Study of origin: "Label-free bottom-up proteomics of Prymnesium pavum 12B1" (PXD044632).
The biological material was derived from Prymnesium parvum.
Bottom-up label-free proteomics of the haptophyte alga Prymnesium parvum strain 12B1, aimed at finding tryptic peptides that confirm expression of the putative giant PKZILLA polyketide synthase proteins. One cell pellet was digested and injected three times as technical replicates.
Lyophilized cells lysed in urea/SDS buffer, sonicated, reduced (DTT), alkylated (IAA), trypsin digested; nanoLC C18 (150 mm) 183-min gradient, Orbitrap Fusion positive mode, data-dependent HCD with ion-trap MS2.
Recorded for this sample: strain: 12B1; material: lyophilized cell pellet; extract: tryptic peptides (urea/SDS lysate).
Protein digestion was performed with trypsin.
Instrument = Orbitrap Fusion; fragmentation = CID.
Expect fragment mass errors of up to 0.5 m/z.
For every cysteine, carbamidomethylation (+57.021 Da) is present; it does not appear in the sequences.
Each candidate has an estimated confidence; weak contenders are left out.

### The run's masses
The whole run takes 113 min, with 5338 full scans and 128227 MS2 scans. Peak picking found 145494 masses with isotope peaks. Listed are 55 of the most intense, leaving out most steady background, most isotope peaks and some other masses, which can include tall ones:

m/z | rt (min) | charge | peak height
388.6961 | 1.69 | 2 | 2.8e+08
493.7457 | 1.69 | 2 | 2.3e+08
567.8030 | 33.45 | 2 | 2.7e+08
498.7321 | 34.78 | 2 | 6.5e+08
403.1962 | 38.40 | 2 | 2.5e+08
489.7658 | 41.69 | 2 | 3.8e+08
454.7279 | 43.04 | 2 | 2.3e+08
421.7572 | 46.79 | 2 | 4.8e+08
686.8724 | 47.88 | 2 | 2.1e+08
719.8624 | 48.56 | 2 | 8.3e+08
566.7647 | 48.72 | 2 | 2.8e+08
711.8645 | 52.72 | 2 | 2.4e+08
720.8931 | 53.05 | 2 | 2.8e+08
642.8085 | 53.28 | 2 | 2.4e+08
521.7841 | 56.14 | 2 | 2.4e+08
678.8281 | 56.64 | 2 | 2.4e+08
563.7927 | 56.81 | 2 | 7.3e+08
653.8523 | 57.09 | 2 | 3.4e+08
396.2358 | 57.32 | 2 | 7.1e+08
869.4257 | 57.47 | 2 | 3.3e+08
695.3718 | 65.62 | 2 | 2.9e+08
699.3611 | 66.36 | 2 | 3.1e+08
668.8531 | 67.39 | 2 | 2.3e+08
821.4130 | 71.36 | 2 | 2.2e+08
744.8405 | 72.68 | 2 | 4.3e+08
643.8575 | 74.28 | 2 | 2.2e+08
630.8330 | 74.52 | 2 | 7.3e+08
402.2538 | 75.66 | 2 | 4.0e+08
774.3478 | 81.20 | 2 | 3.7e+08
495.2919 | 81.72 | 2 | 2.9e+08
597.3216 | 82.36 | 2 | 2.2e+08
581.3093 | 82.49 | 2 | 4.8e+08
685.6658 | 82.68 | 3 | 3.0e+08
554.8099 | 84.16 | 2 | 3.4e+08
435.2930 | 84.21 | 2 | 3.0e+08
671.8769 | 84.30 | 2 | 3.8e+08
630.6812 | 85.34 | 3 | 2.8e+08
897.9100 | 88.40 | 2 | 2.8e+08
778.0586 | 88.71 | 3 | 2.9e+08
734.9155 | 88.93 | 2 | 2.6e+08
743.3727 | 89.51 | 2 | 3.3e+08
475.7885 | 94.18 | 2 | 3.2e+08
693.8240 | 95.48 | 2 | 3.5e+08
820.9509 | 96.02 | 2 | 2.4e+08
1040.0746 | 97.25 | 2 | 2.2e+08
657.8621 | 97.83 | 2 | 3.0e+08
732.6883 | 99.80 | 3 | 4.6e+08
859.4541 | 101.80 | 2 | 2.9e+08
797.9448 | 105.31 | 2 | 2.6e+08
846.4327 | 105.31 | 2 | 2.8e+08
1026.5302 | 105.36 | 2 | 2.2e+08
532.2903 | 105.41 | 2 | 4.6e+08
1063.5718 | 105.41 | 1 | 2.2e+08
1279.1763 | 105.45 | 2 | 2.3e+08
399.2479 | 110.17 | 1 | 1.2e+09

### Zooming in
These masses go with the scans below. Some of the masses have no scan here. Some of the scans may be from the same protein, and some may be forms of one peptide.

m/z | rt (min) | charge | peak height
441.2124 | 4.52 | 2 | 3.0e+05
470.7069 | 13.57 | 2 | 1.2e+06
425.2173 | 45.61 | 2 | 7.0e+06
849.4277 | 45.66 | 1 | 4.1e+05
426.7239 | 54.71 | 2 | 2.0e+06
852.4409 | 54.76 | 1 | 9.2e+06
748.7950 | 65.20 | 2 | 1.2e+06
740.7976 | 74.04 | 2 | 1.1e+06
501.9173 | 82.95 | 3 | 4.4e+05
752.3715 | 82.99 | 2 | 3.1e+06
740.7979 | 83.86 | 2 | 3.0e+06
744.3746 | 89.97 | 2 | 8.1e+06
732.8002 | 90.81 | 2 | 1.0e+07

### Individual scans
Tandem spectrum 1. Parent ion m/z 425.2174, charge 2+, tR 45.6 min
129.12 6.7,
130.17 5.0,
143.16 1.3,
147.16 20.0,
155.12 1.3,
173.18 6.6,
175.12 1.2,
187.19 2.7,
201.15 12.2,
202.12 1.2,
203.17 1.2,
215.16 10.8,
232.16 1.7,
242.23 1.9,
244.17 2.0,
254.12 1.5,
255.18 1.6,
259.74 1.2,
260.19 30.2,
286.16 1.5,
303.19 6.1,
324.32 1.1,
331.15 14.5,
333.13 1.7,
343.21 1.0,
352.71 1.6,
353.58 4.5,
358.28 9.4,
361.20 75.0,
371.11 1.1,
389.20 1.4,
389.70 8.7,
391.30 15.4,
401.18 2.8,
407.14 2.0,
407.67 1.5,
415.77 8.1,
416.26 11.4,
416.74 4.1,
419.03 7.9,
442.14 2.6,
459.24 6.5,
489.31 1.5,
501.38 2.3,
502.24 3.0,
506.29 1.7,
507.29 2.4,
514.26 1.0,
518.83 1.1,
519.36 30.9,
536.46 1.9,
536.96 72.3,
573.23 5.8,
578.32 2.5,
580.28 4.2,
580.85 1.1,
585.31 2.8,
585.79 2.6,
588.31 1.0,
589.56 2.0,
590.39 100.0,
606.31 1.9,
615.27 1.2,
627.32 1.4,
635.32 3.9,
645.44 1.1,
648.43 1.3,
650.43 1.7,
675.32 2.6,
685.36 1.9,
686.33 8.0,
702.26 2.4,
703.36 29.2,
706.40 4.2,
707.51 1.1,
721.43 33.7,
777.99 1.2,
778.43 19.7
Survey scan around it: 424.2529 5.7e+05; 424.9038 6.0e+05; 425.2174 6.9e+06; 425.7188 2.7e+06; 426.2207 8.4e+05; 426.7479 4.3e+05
Assignments: 147.16 is y1, 260.19 is b3 or y2, 303.19 is a4, 331.15 is b4, 361.20 is y6++, 389.70 is y7++, 391.30 is y3, 416.26 is precursor-H2O++, 442.14 is b5-NH3, 459.24 is b5, 501.38 is y4-H2O, 502.24 is y4-NH3, 519.36 is y4, 573.23 is b6-NH3, 590.39 is y5, 686.33 is b7-NH3, 703.36 is b7, 721.43 is y6, 778.43 is y7
ID: AGMAQMLK - confident

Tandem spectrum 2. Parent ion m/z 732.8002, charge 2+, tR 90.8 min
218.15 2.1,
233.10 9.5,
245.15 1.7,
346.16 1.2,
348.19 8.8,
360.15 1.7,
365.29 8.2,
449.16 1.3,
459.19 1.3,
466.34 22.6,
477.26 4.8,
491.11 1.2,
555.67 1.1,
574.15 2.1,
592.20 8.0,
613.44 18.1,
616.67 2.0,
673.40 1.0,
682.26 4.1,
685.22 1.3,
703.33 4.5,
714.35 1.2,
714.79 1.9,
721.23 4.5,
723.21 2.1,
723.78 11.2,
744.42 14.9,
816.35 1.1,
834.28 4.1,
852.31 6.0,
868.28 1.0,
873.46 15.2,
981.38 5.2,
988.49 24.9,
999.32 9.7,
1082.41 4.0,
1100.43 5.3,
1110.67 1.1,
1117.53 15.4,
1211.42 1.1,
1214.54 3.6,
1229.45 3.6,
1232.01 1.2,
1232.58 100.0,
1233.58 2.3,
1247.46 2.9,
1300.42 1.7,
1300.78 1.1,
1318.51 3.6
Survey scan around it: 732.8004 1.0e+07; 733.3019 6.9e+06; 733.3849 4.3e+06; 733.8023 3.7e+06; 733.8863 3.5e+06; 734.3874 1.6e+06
Assignments: 218.15 is y2, 233.10 is b2, 348.19 is b3, 365.29 is y3, 459.19 is b4-H2O, 466.34 is y4, 477.26 is b4, 574.15 is b5-H2O, 592.20 is b5, 613.44 is y5, 616.67 is y10++, 682.26 is y11++, 703.33 is b6-H2O, 721.23 is b6, 723.78 is precursor-H2O++, 744.42 is y6, 834.28 is b7-H2O, 852.31 is b7, 873.46 is y7, 981.38 is b8-H2O, 988.49 is y8, 999.32 is b8, 1082.41 is b9-H2O, 1100.43 is b9, 1117.53 is y9, 1214.54 is y10-H2O, 1229.45 is b10-H2O, 1232.58 is y10, 1233.58 is y10 isotope, 1247.46 is b10, 1318.51 is b11
ID: TMDEDEMFTFAK - confident

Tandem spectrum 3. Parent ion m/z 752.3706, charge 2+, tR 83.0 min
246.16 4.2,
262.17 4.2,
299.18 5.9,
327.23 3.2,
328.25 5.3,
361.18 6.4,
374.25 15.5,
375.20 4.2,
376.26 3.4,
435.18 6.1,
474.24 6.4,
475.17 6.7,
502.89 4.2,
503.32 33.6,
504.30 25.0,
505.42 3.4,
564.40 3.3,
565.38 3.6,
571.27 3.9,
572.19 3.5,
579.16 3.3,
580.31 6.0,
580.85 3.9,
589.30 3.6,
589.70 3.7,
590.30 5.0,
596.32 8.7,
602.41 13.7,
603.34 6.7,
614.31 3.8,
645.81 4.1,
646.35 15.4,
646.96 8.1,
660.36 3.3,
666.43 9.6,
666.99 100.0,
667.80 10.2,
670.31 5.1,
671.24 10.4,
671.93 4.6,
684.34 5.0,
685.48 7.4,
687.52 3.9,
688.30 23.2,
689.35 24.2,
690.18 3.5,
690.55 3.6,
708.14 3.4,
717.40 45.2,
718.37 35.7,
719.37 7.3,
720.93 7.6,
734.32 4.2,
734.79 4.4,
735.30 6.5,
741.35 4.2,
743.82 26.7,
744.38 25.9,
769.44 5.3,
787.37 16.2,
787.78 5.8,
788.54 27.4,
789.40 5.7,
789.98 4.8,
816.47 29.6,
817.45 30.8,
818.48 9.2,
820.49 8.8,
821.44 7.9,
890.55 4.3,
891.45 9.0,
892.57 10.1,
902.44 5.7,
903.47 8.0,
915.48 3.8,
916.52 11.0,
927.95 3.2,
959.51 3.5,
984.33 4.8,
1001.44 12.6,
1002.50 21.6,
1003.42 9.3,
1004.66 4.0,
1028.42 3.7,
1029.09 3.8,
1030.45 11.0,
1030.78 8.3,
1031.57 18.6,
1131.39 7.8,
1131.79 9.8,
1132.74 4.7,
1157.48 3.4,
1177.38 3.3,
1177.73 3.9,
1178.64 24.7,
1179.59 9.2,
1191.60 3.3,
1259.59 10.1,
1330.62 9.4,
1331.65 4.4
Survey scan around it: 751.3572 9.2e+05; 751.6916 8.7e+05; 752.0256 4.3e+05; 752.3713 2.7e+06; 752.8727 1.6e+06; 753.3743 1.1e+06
Assignments: 246.16 is y2, 299.18 is a4, 327.23 is b4, 374.25 is y3, 375.20 is y3 isotope, 474.24 is b5, 503.32 is y4, 571.27 is b6-H2O, 589.30 is b6, 602.41 is y5, 603.34 is y5 isotope, 670.31 is b7-H2O, 688.30 is b7, 717.40 is y6, 769.44 is b8-H2O, 787.37 is b8, 816.47 is y7, 902.44 is b9, 915.48 is y8, 1001.44 is b10, 1030.45 is y9
ID: GGVIM[Oxidation]DVVDVEQAR - confident

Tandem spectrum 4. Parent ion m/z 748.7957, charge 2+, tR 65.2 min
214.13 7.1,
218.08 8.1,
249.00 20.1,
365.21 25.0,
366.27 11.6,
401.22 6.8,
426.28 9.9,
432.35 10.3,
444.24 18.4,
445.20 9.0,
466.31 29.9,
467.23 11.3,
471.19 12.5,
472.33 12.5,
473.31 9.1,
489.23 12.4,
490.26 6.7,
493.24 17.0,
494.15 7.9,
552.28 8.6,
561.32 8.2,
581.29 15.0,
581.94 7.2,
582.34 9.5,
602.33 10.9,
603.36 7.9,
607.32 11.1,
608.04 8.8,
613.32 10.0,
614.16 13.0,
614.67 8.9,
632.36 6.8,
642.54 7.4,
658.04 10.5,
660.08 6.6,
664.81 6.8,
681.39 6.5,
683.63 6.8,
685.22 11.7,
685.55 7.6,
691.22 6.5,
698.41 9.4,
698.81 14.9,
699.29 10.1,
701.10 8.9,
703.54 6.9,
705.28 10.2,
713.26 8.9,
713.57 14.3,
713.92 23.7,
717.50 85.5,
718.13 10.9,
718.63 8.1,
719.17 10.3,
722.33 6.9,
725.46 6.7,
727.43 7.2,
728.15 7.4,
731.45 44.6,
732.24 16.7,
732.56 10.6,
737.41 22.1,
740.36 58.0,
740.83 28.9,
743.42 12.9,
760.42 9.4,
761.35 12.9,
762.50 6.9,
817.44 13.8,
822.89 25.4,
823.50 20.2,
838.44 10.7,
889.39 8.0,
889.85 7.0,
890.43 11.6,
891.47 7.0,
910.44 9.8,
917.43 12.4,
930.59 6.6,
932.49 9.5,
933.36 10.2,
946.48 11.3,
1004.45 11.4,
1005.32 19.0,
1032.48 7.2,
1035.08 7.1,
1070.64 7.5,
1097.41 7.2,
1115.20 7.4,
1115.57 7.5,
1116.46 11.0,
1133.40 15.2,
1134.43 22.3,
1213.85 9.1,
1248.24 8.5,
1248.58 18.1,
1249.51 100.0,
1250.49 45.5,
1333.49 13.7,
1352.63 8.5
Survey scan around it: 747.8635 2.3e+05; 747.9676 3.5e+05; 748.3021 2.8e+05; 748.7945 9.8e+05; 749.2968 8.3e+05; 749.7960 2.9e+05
Compared with scan 2, the neutral mass is about 31.99 Da heavier. Shared peaks include scan 2's y2, y3, y4 and y5. Moved by the same mass, divided by the ion's charge: that scan's y11++ to 698.41.
Assignments: 218.08 is y2, 249.00 is b2, 365.21 is y3, 466.31 is y4, 467.23 is y4 isotope, 493.24 is b4, 613.32 is y5, 698.41 is y11++, 737.41 is b6, 743.42 is y6-NH3, 760.42 is y6, 889.39 is y7, 1004.45 is y8, 1115.57 is y9-H2O, 1116.46 is y9-NH3, 1133.40 is y9, 1248.58 is y10
ID: TM[Oxidation]DEDEM[Oxidation]FTFAK - confident

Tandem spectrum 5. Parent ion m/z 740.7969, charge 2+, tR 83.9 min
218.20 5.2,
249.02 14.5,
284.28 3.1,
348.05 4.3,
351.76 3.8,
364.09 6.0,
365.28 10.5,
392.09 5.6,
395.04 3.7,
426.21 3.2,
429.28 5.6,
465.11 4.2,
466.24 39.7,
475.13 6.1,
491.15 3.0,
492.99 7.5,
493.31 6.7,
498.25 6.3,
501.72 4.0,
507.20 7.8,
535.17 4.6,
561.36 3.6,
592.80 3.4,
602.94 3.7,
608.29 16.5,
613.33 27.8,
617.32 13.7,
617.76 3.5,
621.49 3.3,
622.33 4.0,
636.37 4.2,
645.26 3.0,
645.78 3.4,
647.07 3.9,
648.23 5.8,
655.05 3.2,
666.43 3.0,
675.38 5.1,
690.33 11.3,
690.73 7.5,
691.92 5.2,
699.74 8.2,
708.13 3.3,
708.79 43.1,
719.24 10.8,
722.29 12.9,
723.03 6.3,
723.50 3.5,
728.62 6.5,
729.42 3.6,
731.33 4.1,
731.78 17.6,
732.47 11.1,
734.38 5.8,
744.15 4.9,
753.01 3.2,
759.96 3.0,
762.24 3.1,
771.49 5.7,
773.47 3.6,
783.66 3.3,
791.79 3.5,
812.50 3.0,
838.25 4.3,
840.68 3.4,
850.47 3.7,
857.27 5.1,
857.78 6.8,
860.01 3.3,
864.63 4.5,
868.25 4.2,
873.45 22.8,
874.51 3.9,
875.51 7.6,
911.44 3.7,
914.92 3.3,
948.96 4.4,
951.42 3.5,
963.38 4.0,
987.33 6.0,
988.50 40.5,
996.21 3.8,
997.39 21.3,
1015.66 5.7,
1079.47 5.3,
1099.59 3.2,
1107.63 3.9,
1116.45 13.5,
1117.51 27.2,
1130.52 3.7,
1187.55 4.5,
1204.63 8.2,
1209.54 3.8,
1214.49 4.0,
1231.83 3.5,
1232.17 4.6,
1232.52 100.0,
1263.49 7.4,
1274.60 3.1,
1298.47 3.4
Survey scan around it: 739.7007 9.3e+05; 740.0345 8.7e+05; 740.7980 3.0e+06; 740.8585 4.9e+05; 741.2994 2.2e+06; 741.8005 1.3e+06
Compared with scan 4, this peptide measures about 16.00 Da lighter. Shared peaks include that scan's b2, b4, y2, y3, y4 and y5. Moved by the same mass, divided by the ion's charge: scan 4's y7 to 873.45, y8 to 988.50, y9 to 1117.51, y10 to 1232.52, y11++ to 690.33.
Assignments: 218.20 is y2, 249.02 is b2, 364.09 is b3, 365.28 is y3, 465.11 is a4, 466.24 is y4, 475.13 is b4-H2O, 493.31 is b4, 608.29 is b5, 613.33 is y5, 690.33 is y11++, 719.24 is b6-H2O, 731.78 is precursor-H2O++, 868.25 is b7, 873.45 is y7, 874.51 is y7 isotope, 987.33 is a8, 988.50 is y8, 997.39 is b8-H2O, 1099.59 is y9-H2O, 1116.45 is b9, 1117.51 is y9, 1214.49 is y10-H2O, 1232.52 is y10, 1263.49 is b10
ID: TM[Oxidation]DEDEMFTFAK - confident

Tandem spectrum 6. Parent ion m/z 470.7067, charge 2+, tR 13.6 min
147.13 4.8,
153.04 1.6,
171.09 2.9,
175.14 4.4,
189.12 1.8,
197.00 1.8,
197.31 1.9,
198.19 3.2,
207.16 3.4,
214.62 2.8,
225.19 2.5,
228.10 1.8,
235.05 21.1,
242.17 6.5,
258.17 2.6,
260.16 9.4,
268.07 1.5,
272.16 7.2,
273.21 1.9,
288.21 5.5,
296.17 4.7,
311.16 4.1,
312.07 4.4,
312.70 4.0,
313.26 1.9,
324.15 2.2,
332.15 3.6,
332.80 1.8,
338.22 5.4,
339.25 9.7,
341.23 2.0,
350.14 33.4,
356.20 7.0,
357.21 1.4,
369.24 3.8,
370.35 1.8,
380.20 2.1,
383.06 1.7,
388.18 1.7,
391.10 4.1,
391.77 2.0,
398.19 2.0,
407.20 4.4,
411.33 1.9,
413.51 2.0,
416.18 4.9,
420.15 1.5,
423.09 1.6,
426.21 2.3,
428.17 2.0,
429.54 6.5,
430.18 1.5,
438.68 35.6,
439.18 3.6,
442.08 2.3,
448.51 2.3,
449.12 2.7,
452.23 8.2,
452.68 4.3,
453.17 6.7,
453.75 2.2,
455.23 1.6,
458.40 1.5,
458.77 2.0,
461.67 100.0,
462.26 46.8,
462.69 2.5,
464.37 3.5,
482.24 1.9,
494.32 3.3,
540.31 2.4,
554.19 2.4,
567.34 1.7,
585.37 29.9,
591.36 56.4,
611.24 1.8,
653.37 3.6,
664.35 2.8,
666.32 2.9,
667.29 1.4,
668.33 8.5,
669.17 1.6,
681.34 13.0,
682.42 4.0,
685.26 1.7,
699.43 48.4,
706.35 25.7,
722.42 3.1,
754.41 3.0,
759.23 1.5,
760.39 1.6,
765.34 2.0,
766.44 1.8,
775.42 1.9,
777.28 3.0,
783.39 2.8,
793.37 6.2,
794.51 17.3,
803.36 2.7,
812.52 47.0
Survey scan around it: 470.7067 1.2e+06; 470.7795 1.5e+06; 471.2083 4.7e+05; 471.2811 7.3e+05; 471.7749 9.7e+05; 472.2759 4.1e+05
Assignments: 147.13 is y1, 207.16 is a2, 235.05 is b2, 242.17 is y2-H2O, 260.16 is y2, 332.15 is b3-H2O, 350.14 is b3, 407.20 is y3, 461.67 is precursor-H2O++, 494.32 is y4, 591.36 is y5, 681.34 is b6, 682.42 is b6 isotope, 706.35 is y6, 793.37 is y7, 794.51 is b7
ID: M[Oxidation]SDPSM[Oxidation]IK - confident

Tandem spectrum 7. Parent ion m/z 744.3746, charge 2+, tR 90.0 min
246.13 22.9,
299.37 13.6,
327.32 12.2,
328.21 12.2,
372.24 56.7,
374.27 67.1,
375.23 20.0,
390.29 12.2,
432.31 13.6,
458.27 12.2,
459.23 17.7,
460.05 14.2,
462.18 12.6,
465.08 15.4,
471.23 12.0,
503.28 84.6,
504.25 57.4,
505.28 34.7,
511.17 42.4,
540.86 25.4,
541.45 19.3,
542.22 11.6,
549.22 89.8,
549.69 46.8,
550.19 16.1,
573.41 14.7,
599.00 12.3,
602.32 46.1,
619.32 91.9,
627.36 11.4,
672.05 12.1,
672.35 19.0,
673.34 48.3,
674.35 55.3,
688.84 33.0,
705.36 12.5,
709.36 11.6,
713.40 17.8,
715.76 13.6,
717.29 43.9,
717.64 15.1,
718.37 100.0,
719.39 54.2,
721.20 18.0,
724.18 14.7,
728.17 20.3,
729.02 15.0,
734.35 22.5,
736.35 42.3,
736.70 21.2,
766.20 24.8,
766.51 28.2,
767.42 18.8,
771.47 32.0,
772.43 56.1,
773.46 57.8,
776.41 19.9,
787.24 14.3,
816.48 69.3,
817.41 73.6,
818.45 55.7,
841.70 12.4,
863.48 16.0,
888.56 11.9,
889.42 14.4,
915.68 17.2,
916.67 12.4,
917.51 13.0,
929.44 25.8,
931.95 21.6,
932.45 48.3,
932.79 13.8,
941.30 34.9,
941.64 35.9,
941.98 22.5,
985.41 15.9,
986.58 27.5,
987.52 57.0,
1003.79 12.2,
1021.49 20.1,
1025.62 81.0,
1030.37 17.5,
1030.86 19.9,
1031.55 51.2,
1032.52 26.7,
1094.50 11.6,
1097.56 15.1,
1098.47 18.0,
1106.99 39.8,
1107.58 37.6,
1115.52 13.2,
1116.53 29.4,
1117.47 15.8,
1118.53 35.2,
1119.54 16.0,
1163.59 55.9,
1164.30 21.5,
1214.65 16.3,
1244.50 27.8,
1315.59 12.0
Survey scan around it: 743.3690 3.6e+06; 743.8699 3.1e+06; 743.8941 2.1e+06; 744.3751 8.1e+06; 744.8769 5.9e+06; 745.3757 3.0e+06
Against scan 3, this peptide measures about 15.99 Da lighter. The peaks in common include scan 3's b4, y2, y3, y4, y5, y6 and y7. Moved by the same mass: scan 3's b5 to 458.27, b6 to 573.41, b7 to 672.35, b8 to 771.47.
Assignments: 246.13 is y2, 327.32 is b4, 374.27 is y3, 375.23 is y3 isotope, 458.27 is b5, 503.28 is y4, 573.41 is b6, 602.32 is y5, 672.35 is b7, 717.29 is y6, 771.47 is b8, 816.48 is y7, 1214.65 is a12
ID: GGVIMDVVDVEQAR - probable

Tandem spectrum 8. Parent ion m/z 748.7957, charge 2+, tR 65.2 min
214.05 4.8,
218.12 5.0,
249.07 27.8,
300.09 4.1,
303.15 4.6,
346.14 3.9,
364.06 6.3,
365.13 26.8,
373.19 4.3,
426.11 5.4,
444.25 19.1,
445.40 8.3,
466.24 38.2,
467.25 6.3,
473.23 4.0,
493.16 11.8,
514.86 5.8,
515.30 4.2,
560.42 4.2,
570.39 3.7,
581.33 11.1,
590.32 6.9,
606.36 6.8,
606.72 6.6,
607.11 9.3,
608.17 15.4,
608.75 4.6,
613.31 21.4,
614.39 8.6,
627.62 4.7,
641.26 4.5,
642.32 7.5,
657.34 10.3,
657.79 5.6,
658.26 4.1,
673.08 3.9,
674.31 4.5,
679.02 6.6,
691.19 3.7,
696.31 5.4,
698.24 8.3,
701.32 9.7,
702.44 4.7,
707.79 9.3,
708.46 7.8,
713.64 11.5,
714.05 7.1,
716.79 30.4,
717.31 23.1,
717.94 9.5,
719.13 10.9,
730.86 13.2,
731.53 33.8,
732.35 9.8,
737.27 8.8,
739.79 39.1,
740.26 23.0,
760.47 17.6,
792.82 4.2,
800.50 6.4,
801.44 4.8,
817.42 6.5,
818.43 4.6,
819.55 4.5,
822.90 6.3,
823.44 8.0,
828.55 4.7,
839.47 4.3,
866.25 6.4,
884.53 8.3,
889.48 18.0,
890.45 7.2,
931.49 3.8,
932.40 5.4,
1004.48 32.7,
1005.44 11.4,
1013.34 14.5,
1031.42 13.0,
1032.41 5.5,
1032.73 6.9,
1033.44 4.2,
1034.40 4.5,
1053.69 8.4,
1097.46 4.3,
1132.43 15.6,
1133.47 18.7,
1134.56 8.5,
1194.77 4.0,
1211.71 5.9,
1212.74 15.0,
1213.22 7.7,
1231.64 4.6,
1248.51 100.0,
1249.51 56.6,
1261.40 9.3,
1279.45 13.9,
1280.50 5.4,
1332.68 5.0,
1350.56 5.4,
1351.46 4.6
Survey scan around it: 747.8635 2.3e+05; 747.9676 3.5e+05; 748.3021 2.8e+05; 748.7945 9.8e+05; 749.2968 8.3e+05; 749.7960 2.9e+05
Same precursor as scan 4 and at about the same time. The peaks in common include that scan's y4, y5, y6, y7, y8, y9, y10 and y11++.
Assignments: 218.12 is y2, 249.07 is b2, 346.14 is b3-H2O, 364.06 is b3, 365.13 is y3, 466.24 is y4, 467.25 is y4 isotope, 493.16 is b4, 590.32 is b5-H2O, 608.17 is b5, 613.31 is y5, 614.39 is y5 isotope, 698.24 is y11++, 719.13 is b6-H2O, 737.27 is b6, 739.79 is precursor-H2O++, 760.47 is y6, 866.25 is b7-H2O, 889.48 is y7, 890.45 is y7 isotope, 1004.48 is y8, 1005.44 is y8 isotope, 1013.34 is b8-H2O, 1031.42 is b8, 1032.41 is b8 isotope, 1132.43 is b9, 1133.47 is y9, 1134.56 is y9 isotope, 1248.51 is y10, 1249.51 is y10 isotope, 1261.40 is b10-H2O, 1279.45 is b10, 1280.50 is b10 isotope, 1350.56 is b11, 1351.46 is b11 isotope
ID: TM[Oxidation]DEDEM[Oxidation]FTFAK - confident

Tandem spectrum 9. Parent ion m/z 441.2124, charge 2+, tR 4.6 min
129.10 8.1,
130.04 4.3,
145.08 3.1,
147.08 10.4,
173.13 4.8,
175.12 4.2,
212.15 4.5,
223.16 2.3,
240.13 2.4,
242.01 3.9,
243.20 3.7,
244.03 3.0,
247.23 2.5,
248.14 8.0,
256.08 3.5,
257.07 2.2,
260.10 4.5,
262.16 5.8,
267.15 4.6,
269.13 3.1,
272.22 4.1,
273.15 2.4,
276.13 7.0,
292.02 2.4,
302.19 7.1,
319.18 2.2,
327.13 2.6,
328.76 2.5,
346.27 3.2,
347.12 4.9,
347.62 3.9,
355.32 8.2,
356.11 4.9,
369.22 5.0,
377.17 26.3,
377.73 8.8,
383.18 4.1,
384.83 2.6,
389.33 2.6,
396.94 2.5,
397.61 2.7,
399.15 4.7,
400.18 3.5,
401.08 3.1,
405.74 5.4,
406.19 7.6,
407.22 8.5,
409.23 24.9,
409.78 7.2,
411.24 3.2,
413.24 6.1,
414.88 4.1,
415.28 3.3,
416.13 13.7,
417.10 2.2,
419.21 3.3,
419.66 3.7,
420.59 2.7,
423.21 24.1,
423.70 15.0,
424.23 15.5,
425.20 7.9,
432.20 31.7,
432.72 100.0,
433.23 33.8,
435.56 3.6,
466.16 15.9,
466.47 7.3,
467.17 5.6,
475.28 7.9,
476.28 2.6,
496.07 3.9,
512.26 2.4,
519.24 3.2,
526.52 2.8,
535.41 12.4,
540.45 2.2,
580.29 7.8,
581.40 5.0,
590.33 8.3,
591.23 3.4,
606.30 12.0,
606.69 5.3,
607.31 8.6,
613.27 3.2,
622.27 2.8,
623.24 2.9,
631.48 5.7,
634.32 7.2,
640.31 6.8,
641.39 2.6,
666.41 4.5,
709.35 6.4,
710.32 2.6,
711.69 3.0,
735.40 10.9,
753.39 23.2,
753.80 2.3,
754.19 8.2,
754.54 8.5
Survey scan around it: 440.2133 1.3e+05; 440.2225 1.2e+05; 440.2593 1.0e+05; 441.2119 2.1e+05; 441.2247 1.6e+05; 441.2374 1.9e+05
Compared with scan 1, this peptide measures about 31.99 Da heavier. The peaks in common include that scan's y1. Moved by the same mass, divided by the ion's charge: scan 1's b7 to 735.40, y6 to 753.39, y6++ to 377.17.
Assignments: 129.10 is b2, 147.08 is y1, 248.14 is a3, 276.13 is b3, 347.12 is b4, 377.17 is y6++, 407.22 is y3, 432.20 is precursor-H2O++, 475.28 is b5, 476.28 is b5 isotope, 535.41 is y4, 606.30 is y5, 622.27 is b6, 735.40 is b7, 753.39 is y6
ID: AGM[Oxidation]AQM[Oxidation]LK - confident

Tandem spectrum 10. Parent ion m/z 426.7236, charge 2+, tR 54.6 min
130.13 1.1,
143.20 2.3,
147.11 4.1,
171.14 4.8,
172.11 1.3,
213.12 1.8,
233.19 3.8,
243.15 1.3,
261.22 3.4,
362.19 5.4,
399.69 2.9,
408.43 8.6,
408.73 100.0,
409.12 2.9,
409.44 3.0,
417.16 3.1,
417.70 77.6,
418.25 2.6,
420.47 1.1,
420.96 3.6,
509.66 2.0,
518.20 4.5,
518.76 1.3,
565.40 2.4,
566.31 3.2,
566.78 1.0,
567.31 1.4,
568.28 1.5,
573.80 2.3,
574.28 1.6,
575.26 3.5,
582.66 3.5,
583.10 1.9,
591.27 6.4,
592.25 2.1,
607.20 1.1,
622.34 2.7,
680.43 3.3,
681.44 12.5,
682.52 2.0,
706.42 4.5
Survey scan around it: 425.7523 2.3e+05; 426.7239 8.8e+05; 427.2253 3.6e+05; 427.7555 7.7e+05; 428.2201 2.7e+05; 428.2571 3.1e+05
Assignments: 147.11 is y1, 362.19 is y7++, 417.70 is precursor-H2O++, 518.20 is b5-H2O, 565.40 is y5, 622.34 is y6
ID: [Acetyl]-STGTFAVK - confident

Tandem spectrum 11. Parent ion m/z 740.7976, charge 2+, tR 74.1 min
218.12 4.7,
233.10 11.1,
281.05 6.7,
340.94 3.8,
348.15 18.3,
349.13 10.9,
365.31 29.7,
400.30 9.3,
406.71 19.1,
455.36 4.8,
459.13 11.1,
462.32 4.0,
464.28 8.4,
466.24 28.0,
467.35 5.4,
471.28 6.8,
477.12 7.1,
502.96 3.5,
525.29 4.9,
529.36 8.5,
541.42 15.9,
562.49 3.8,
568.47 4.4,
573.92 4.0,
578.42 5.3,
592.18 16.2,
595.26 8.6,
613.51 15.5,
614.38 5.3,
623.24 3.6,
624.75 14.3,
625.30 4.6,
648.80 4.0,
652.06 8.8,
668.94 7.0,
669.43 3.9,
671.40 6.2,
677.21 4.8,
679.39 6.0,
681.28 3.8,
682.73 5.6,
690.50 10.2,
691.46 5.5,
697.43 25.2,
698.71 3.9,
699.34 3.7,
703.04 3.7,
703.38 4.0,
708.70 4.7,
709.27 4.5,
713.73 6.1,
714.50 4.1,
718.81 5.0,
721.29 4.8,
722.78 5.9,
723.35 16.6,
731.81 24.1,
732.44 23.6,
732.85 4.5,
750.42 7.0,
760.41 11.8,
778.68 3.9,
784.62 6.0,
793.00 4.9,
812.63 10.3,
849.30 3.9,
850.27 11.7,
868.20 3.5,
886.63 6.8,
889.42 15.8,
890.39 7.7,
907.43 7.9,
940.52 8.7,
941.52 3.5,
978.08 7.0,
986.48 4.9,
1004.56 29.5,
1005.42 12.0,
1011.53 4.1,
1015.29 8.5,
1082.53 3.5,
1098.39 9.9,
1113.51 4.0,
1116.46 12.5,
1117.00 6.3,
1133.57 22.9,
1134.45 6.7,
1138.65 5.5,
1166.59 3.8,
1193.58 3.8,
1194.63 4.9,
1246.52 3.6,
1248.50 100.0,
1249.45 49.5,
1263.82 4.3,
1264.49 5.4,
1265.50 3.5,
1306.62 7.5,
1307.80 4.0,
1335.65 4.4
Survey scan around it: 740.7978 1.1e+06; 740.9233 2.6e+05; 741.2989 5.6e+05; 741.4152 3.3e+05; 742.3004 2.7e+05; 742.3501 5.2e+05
The same precursor as scan 5, but 10 min earlier. A modification may sit on another residue here, which would move the fragments between the two sites. Recurring here: scan 5's b9, y2, y3, y4, y5 and y11++.
Assignments: 218.12 is y2, 233.10 is b2, 348.15 is b3, 365.31 is y3, 459.13 is b4-H2O, 466.24 is y4, 467.35 is y4 isotope, 477.12 is b4, 592.18 is b5, 595.26 is y5-H2O, 613.51 is y5, 614.38 is y5 isotope, 624.75 is y10++, 690.50 is y11++, 721.29 is b6, 731.81 is precursor-H2O++, 760.41 is y6, 850.27 is b7-H2O, 889.42 is y7, 890.39 is y7 isotope, 986.48 is y8-H2O, 1004.56 is y8, 1005.42 is y8 isotope, 1015.29 is b8, 1098.39 is b9-H2O, 1116.46 is b9, 1133.57 is y9, 1134.45 is y9 isotope, 1248.50 is y10, 1249.45 is y10 isotope
ID: TMDEDEM[Oxidation]FTFAK - confident

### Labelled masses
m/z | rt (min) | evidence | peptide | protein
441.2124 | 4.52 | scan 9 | AGM[Oxidation]AQM[Oxidation]LK | pyridoxal 5'-phosphate synthase (glutamine hydrolyzing) (A0AB34J3T8)
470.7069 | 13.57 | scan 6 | M[Oxidation]SDPSM[Oxidation]IK | pyridoxal 5'-phosphate synthase (glutamine hydrolyzing) (A0AB34J3T8)
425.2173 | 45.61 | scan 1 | AGMAQMLK | pyridoxal 5'-phosphate synthase (glutamine hydrolyzing) (A0AB34J3T8)
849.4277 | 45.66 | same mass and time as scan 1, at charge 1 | AGMAQMLK | pyridoxal 5'-phosphate synthase (glutamine hydrolyzing) (A0AB34J3T8)
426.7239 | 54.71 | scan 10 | [Acetyl]-STGTFAVK | pyridoxal 5'-phosphate synthase (glutamine hydrolyzing) (A0AB34J3T8)
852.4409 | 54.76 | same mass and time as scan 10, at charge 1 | [Acetyl]-STGTFAVK | pyridoxal 5'-phosphate synthase (glutamine hydrolyzing) (A0AB34J3T8)
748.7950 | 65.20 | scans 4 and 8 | TM[Oxidation]DEDEM[Oxidation]FTFAK | pyridoxal 5'-phosphate synthase (glutamine hydrolyzing) (A0AB34J3T8)
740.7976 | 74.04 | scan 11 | TMDEDEM[Oxidation]FTFAK | pyridoxal 5'-phosphate synthase (glutamine hydrolyzing) (A0AB34J3T8)
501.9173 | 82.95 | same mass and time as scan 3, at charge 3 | GGVIM[Oxidation]DVVDVEQAR | pyridoxal 5'-phosphate synthase (glutamine hydrolyzing) (A0AB34J3T8)
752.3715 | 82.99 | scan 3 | GGVIM[Oxidation]DVVDVEQAR | pyridoxal 5'-phosphate synthase (glutamine hydrolyzing) (A0AB34J3T8)
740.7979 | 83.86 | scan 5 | TM[Oxidation]DEDEMFTFAK | pyridoxal 5'-phosphate synthase (glutamine hydrolyzing) (A0AB34J3T8)
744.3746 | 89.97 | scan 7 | GGVIMDVVDVEQAR | pyridoxal 5'-phosphate synthase (glutamine hydrolyzing) (A0AB34J3T8)
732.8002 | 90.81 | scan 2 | TMDEDEMFTFAK | pyridoxal 5'-phosphate synthase (glutamine hydrolyzing) (A0AB34J3T8)

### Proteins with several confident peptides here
- Scans 1, 2, 3, 4, 5, 6, 7, 8, 9, 10 and 11: 5 peptides of pyridoxal 5'-phosphate synthase (glutamine hydrolyzing) (AB1Y20_006177, A0AB34J3T8). These scans cover residues 21-50, 79-86 and 194-205 of its 328 residues.